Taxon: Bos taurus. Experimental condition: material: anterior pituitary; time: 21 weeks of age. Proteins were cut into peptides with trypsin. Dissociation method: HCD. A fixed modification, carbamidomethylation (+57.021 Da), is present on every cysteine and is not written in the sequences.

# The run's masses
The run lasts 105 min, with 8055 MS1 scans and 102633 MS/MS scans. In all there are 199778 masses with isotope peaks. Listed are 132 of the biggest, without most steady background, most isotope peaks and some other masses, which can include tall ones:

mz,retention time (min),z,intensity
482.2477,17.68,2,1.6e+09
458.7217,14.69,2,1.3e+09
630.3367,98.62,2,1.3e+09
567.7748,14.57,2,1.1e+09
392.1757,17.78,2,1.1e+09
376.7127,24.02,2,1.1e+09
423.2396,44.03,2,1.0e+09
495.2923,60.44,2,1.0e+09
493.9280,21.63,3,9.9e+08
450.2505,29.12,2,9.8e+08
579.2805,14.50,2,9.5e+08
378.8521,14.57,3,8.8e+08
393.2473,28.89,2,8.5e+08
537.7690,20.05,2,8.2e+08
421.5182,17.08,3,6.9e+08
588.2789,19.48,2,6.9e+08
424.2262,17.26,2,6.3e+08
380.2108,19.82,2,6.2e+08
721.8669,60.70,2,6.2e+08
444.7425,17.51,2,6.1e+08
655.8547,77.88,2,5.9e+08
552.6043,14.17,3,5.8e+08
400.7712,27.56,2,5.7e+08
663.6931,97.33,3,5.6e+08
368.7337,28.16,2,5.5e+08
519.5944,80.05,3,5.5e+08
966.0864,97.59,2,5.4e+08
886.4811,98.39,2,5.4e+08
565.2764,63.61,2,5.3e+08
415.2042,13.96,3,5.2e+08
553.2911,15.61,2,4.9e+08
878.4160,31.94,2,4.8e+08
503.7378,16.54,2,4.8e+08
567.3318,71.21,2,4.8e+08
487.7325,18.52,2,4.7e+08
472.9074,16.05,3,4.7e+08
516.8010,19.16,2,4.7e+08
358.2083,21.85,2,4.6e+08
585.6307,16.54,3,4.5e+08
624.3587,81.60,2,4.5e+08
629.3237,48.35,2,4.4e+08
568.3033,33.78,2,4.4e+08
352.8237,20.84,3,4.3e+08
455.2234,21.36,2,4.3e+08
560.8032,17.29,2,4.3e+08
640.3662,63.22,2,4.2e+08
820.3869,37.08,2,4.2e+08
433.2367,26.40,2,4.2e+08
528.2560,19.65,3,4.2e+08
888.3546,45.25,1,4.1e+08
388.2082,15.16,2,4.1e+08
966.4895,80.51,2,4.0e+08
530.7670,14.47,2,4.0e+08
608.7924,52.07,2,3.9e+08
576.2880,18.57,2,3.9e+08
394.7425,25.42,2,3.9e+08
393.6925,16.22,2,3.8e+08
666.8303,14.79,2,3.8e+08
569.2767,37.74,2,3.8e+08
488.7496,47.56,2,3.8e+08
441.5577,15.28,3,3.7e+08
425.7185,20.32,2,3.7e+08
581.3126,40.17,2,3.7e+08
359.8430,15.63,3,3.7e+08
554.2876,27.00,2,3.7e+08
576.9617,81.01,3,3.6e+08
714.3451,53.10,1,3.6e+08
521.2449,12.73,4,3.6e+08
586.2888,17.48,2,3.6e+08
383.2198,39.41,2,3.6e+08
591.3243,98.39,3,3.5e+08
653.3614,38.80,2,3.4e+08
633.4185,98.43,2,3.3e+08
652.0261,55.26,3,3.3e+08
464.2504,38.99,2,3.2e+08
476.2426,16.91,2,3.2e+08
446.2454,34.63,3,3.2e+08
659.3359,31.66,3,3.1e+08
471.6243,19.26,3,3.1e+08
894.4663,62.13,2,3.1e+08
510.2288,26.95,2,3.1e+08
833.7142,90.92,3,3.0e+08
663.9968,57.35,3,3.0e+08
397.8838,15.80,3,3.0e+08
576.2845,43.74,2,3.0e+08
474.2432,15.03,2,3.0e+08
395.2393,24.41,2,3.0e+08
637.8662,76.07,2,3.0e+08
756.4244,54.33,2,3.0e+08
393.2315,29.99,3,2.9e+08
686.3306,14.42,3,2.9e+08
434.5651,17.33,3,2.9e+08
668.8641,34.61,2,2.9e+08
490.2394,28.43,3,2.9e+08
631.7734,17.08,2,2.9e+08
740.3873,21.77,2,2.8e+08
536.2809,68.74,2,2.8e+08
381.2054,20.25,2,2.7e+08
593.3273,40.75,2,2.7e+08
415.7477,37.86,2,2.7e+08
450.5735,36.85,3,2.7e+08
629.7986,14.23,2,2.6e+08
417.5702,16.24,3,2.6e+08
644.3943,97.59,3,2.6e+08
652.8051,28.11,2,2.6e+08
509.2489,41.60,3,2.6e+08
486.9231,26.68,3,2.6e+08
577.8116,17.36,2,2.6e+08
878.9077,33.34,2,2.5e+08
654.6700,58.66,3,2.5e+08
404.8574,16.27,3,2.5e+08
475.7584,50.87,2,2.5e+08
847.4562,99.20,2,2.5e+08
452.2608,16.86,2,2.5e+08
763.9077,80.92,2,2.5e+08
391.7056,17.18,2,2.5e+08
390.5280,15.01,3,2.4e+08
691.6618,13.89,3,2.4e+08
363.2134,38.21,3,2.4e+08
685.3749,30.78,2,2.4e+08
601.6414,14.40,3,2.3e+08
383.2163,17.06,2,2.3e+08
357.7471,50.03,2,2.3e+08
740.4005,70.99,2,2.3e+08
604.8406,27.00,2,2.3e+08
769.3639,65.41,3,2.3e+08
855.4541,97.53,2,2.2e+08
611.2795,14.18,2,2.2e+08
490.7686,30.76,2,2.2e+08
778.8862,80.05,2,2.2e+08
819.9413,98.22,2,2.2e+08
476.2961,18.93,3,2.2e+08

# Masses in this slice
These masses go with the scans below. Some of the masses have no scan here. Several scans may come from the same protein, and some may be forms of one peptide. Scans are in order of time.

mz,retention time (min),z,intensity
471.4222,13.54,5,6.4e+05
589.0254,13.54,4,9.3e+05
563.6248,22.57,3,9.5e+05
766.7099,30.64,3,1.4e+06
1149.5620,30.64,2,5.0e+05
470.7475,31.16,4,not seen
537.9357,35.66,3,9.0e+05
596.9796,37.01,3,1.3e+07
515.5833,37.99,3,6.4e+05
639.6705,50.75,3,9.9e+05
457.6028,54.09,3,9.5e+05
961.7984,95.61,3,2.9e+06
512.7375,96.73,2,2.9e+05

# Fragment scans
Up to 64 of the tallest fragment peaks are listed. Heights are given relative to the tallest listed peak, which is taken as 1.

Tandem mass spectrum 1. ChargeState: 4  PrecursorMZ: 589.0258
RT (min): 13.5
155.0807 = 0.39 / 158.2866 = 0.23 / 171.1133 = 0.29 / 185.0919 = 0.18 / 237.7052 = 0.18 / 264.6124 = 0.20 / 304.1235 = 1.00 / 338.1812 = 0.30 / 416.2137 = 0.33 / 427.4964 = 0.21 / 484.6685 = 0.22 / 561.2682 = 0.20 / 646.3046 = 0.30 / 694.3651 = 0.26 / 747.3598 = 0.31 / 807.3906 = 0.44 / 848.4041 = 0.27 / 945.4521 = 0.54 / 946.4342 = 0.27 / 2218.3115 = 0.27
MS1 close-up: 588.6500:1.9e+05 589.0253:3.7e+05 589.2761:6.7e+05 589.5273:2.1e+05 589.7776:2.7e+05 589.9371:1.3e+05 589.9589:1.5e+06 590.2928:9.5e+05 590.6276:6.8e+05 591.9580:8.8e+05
Fragment assignments: 185.0919 -> b3-H2O++; 338.1812 -> y2; 646.3046 -> y5; 747.3598 -> y6; 848.4041 -> y7; 945.4521 -> y8
Proposed sequence: KEEDSHTTLHETPTTGNHYR
Estimated probability: 0.90
From: Phospholipid phosphatase 1 (PLPP1, A0AAA9STE8)

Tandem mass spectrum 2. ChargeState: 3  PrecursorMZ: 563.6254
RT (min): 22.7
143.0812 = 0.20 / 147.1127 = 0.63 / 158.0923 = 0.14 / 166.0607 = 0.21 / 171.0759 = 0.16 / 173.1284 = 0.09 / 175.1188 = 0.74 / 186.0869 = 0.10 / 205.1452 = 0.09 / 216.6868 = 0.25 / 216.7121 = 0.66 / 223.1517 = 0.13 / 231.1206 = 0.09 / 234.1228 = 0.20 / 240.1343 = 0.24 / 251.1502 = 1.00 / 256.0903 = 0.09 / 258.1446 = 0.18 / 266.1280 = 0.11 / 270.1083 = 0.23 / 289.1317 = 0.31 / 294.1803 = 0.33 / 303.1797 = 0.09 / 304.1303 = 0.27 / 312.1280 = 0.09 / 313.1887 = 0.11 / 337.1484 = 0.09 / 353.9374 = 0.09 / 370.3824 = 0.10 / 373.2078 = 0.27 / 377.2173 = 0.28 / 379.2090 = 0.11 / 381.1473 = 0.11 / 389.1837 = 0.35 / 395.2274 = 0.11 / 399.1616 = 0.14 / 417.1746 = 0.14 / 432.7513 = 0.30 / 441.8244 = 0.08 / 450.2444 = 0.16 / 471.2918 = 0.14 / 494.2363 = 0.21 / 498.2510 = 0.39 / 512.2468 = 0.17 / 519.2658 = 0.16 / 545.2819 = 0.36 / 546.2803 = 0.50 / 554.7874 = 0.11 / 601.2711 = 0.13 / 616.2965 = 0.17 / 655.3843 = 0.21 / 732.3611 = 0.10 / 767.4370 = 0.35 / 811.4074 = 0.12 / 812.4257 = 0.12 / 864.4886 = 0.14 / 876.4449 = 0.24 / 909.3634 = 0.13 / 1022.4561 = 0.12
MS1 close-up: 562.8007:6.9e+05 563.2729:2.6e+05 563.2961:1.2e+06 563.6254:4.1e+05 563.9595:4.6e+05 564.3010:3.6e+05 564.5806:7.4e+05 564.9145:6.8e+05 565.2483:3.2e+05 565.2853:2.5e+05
Fragment assignments: 147.1127 -> y1; 312.1280 -> b3; 381.1473 -> b4-H2O; 399.1616 -> b4; 432.7513 -> y8++; 471.2918 -> y4; 494.2363 -> b5-H2O; 512.2468 -> b5; 601.2711 -> b12-NH3++; 767.4370 -> y7; 864.4886 -> y8
Proposed sequence: SSHSLPSEPPAQPQVK
Estimated probability: 0.90
From: Synaptojanin-1 (SYNJ1, A0A3Q1MIH5)

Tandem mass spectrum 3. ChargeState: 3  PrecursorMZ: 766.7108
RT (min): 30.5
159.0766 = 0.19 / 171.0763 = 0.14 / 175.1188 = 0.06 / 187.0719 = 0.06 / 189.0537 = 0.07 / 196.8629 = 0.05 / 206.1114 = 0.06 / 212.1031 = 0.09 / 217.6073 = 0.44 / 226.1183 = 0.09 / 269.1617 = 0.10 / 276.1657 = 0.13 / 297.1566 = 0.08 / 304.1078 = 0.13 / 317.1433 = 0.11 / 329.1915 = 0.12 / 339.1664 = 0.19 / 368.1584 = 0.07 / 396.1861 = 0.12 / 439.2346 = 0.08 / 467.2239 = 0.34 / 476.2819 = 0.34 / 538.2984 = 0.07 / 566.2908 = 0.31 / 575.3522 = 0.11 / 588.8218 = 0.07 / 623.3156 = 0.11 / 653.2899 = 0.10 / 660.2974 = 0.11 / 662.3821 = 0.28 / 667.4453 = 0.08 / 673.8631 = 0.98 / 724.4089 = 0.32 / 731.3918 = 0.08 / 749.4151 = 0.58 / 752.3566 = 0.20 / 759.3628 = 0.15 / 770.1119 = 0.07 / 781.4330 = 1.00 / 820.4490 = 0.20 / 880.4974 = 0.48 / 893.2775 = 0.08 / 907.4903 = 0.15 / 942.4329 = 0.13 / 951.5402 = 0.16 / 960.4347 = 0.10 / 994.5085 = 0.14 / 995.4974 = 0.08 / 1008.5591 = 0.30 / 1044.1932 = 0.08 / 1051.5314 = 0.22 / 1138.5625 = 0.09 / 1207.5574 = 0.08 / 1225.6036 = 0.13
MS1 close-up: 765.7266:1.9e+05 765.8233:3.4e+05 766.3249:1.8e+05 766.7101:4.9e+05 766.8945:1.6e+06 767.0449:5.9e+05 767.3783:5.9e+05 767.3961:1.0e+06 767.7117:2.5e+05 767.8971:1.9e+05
Fragment assignments: 159.0766 -> b2; 175.1188 -> y1; 212.1031 -> b3-H2O; 276.1657 -> y2; 317.1433 -> b4; 476.2819 -> y4; 575.3522 -> y5; 660.2974 -> b8; 662.3821 -> y6; 731.3918 -> y7-H2O; 749.4151 -> y7; 759.3628 -> b9; 820.4490 -> y8; 907.4903 -> y9; 942.4329 -> b12-H2O; 960.4347 -> b12; 994.5085 -> y10; 1051.5314 -> y11; 1138.5625 -> y12; 1225.6036 -> y13
Proposed sequence: ASASSGAQVGGSISSGSSASSVTVTR
Estimated probability: 0.99
From: Prelamin-A/C (LMNA, A0AAA9SIS5)

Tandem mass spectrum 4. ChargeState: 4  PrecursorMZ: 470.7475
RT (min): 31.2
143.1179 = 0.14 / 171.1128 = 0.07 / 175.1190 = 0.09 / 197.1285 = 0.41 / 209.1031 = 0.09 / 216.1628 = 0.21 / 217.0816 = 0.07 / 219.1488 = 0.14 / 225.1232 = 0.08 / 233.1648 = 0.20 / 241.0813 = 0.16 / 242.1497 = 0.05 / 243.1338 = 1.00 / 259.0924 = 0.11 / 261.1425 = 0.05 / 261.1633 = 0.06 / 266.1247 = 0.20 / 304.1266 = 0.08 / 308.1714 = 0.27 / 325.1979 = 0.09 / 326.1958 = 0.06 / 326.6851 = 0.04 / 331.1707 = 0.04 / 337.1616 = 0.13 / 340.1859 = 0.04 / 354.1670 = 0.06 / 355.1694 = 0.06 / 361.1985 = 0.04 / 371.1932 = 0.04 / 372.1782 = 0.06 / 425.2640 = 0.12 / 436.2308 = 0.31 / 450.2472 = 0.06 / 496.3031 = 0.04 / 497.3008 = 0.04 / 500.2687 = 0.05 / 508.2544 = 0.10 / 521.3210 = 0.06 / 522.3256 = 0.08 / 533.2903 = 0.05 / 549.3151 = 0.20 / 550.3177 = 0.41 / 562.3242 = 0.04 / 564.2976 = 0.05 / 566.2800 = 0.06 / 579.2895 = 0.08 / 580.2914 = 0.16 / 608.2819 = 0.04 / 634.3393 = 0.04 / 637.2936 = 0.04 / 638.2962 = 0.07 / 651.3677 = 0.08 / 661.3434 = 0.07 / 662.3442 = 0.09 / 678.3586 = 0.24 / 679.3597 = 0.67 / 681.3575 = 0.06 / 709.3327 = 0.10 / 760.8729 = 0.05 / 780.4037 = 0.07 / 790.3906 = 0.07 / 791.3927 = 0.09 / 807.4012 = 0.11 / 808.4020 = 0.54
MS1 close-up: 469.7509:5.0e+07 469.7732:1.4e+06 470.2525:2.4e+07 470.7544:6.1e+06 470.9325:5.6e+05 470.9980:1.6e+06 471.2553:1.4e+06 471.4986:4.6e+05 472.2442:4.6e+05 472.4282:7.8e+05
Fragment assignments: 175.1190 -> y1; 233.1648 -> a2; 261.1633 -> b2; 425.2640 -> y3; 562.3242 -> y4; 638.2962 -> y10-H2O++; 760.8729 -> y13++
Proposed sequence: LFVGGIKEDTEEHHLR
Estimated probability: 0.45
Also possible: IFVGGIKEDTEEHHLR (0.45)
The sequence fits with Ile and with Leu.
From: Heterogeneous nuclear ribonucleoproteins A2/B1 (HNRNPA2B1, Q2HJ60) (or a close relative)

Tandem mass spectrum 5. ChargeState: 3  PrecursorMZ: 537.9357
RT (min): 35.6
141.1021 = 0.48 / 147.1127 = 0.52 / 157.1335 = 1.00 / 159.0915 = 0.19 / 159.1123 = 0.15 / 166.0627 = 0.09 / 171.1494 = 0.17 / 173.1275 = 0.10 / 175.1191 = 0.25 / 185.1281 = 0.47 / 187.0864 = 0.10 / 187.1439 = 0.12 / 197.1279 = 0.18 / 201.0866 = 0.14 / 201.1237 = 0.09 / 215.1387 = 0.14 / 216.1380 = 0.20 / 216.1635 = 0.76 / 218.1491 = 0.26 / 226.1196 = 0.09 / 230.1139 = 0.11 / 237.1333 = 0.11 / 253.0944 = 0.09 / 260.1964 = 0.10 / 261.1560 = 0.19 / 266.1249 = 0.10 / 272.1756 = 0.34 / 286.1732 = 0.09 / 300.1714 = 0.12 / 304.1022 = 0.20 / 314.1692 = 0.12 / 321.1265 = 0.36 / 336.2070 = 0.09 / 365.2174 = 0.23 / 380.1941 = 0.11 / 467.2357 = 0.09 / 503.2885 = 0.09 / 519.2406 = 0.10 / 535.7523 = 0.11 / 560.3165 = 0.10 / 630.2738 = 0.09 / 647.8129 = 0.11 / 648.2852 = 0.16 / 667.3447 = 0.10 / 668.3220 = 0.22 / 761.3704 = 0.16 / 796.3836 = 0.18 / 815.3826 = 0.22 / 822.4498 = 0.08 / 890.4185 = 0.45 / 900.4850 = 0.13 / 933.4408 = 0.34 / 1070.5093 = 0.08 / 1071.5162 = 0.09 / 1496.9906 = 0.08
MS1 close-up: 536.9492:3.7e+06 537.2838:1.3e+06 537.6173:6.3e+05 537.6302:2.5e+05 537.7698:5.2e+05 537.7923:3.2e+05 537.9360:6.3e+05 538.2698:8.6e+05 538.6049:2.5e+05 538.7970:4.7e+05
Fragment assignments: 159.0915 -> imm W; 175.1191 -> y1; 272.1756 -> a2; 300.1714 -> b2; 535.7523 -> y8++; 647.8129 -> y10-H2O++; 667.3447 -> y5; 796.3836 -> y6; 933.4408 -> y7; 1070.5093 -> y8; 1071.5162 -> y8 iso1
Proposed sequence: LWELHHETEVYR
Estimated probability: 0.99
From: Fatty-acid amide hydrolase 1 (FAAH, A0A3Q1NLX2)
Probably mixed in: AIEIEEENK [z=2] - 147.1127 -> y1; 185.1281 -> b2; 261.1560 -> y2; 314.1692 -> b3; 519.2406 -> y4; 648.2852 -> y5; 761.3704 -> y6

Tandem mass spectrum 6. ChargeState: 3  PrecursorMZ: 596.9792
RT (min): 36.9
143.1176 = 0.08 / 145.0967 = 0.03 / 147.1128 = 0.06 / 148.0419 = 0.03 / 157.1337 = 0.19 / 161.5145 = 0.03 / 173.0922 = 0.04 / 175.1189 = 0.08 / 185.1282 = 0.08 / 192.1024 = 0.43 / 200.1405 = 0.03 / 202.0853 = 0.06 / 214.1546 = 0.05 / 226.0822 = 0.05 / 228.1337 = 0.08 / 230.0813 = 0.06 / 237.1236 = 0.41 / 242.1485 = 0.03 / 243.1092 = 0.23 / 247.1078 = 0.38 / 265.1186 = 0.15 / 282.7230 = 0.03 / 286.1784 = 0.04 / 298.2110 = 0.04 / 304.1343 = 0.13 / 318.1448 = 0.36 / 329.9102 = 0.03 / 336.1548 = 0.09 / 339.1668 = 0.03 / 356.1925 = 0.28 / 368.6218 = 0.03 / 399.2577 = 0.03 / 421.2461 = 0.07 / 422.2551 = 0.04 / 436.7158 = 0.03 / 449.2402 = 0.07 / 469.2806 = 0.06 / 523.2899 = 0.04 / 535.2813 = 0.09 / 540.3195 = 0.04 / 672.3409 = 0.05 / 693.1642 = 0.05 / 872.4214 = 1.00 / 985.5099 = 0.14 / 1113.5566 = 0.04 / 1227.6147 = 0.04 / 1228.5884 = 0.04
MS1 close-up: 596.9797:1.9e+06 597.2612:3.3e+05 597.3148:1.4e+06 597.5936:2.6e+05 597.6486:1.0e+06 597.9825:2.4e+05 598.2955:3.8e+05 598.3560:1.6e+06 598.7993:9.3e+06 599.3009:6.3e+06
Fragment assignments: nothing assigned
Proposed sequence: not identified

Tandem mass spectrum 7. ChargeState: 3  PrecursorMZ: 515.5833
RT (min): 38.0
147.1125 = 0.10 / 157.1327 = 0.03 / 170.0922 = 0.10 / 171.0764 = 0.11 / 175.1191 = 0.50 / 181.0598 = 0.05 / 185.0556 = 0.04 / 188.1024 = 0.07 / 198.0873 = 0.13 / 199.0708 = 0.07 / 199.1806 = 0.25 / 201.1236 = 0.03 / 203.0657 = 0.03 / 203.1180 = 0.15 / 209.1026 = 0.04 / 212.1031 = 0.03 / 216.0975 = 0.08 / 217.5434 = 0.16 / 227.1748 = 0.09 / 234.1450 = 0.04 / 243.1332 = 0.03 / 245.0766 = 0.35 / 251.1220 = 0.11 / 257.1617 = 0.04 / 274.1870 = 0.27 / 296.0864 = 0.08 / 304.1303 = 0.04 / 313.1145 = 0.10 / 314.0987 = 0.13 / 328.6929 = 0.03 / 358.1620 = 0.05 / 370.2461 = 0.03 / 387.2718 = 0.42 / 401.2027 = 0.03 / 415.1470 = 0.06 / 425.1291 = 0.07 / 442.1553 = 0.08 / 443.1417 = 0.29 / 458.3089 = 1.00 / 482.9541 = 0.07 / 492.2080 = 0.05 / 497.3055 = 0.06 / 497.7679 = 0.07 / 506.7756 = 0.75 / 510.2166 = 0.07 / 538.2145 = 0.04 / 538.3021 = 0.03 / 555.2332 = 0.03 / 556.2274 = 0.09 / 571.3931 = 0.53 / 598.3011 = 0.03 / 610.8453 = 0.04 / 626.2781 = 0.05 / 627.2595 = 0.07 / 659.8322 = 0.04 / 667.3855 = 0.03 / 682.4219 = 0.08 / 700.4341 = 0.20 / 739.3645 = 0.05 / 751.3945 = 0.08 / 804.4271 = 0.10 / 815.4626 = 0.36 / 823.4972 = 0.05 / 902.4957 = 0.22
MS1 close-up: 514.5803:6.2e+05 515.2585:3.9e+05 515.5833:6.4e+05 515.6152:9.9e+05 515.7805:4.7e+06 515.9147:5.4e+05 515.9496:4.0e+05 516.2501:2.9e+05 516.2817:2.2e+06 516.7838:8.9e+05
Fragment assignments: nothing assigned
Proposed sequence: no reliable match
Some peaks fit a peptide that may have been co-isolated: QSDELALVR [z=2] - 175.1191 -> y1; 216.0975 -> b2; 274.1870 -> y2; 387.2718 -> y3; 458.3089 -> y4; 571.3931 -> y5; 700.4341 -> y6; 815.4626 -> y7; 902.4957 -> y8

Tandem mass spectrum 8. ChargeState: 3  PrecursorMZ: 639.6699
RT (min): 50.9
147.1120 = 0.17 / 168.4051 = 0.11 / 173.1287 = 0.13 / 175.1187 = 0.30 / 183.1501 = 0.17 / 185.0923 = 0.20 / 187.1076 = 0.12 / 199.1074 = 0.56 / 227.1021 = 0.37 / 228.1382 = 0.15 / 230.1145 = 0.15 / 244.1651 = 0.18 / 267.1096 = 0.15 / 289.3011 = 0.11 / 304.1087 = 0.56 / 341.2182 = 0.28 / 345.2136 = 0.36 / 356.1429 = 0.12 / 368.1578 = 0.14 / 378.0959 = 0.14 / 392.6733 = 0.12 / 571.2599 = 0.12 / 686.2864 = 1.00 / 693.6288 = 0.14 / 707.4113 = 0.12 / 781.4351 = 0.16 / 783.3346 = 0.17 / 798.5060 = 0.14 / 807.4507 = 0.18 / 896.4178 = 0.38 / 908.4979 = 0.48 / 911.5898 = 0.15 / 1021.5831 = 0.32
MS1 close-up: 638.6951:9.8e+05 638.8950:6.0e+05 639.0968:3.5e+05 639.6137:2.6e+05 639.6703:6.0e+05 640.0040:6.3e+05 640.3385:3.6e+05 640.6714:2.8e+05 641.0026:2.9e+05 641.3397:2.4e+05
Fragment assignments: 147.1120 -> y1; 244.1651 -> y2; 341.2182 -> y3; 571.2599 -> b5; 686.2864 -> b6; 783.3346 -> b7; 807.4507 -> y6; 896.4178 -> b8; 908.4979 -> y7; 1021.5831 -> y8
Proposed sequence: RQNGDDPLLTYRFPPK
Estimated probability: 0.99
From: Prelamin-A/C (LMNA, A0AAA9SIS5)

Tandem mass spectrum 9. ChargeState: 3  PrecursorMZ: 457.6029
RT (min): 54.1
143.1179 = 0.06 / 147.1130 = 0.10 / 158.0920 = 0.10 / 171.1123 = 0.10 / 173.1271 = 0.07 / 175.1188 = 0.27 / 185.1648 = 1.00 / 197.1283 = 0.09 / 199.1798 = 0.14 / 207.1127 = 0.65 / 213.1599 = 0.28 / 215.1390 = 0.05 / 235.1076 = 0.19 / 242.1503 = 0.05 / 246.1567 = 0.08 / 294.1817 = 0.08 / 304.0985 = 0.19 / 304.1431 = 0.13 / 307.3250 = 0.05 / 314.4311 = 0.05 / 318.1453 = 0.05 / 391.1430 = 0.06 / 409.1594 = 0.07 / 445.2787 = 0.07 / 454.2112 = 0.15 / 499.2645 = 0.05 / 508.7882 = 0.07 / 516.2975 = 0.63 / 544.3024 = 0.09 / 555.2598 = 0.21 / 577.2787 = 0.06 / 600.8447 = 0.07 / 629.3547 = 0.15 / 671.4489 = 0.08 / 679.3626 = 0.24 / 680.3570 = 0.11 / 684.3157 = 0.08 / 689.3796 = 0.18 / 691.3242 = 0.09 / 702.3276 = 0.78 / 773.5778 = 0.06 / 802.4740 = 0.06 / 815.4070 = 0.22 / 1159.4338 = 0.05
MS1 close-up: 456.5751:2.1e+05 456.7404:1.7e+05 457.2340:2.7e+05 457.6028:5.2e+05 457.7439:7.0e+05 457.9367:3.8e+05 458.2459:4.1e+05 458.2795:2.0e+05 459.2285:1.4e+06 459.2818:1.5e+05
Fragment assignments: 143.1179 -> a2; 158.0920 -> y1-NH3; 171.1123 -> b2; 175.1188 -> y1; 508.7882 -> y9++; 544.3024 -> y10++; 577.2787 -> y5; 600.8447 -> y11++; 629.3547 -> y12++; 815.4070 -> y7-NH3
Proposed sequence: LGLAAIVRPSSMR
Estimated probability: 0.99
From: Phosphatidate cytidylyltransferase, mitochondrial (TAMM41, Q32L81)

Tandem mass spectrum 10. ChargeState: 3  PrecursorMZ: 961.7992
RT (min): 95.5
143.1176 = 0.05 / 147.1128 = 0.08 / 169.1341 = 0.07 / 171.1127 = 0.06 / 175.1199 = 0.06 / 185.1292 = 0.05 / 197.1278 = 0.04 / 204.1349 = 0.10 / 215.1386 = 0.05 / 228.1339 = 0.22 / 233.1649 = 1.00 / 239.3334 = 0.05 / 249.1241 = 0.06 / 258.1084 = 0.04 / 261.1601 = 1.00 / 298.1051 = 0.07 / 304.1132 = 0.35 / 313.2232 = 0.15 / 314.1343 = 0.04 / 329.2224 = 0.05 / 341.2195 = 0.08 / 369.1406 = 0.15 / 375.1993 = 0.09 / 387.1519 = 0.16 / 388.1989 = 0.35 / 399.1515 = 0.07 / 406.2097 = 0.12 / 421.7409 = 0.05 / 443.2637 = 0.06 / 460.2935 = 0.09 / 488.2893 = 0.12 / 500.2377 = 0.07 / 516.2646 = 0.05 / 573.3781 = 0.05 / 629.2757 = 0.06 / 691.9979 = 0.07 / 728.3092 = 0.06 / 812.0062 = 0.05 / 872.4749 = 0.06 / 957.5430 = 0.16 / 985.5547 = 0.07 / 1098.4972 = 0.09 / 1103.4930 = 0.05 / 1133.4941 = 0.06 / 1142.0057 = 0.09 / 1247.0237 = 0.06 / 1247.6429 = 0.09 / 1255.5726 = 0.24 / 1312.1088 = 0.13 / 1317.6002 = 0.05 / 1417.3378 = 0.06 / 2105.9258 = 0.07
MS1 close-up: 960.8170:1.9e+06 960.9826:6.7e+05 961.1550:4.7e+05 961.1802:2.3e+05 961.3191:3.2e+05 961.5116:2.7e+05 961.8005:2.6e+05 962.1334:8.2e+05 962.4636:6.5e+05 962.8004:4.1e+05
Fragment assignments: 143.1176 -> internal IG-CO; 147.1128 -> y1; 171.1127 -> internal IG; 204.1349 -> y2; 228.1339 -> internal IGG; 233.1649 -> a2; 258.1084 -> internal EQ; 261.1601 -> b2; 341.2195 -> internal IGGL; 388.1989 -> y3-H2O; 406.2097 -> y3; 460.2935 -> a5; 488.2893 -> b5; 1098.4972 -> y17++; 1103.4930 -> y8; 1133.4941 -> y18-NH3++; 1142.0057 -> y18++; 1255.5726 -> y21++; 1312.1088 -> y22++
Proposed sequence: LFIGGLSFETTEESLRNYYEQW(+15.99)GK
Estimated probability: 0.40
From: Heterogeneous nuclear ribonucleoproteins A2/B1 (HNRNPA2B1, Q2HJ60), if the peptide is right

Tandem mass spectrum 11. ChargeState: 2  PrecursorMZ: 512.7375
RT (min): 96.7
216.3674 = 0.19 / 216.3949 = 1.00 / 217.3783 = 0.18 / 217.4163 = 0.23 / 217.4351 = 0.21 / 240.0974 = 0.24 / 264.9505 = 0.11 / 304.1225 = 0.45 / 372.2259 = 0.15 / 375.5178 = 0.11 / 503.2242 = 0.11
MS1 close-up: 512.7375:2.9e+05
Fragment assignments: 503.2242 -> b4
Proposed sequence: EEMLDIM(+15.99)K
Estimated probability: 0.30
Also possible: EEM(+15.99)LDIMK (0.25)
The site of the modification is ambiguous.
From: Kv channel-interacting protein 4 (KCNIP4, Q2KI69), if the peptide is right

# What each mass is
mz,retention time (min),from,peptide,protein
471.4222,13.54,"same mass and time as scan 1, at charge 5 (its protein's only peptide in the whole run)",KEEDSHTTLHETPTTGNHYR,PLPP1 (rests on one peptide)
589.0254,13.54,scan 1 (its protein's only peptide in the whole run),KEEDSHTTLHETPTTGNHYR,PLPP1 (rests on one peptide)
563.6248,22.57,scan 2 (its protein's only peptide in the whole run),SSHSLPSEPPAQPQVK,SYNJ1 (rests on one peptide)
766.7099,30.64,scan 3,ASASSGAQVGGSISSGSSASSVTVTR,LMNA
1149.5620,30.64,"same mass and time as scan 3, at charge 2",ASASSGAQVGGSISSGSSASSVTVTR,LMNA
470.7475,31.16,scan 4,LFVGGIKEDTEEHHLR (I or L uncertain),HNRNPA2B1 (or a close relative)
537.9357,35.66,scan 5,LWELHHETEVYR,FAAH
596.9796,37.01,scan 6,unknown,-
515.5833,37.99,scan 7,unknown,-
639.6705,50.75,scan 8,RQNGDDPLLTYRFPPK,LMNA
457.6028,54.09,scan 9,LGLAAIVRPSSMR,TAMM41
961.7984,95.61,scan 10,LFIGGLSFETTEESLRNYYEQW(+15.99)GK (only a guess),"HNRNPA2B1, if the peptide is right"
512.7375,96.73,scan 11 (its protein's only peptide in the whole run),EEMLDIM(+15.99)K (only a guess),"KCNIP4, if the peptide is right (rests on one peptide)"

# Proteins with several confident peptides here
- Scans 3 and 8: 2 peptides of Prelamin-A/C (LMNA, A0AAA9SIS5). These scans cover residues 471-486 and 599-624 of its 716 residues.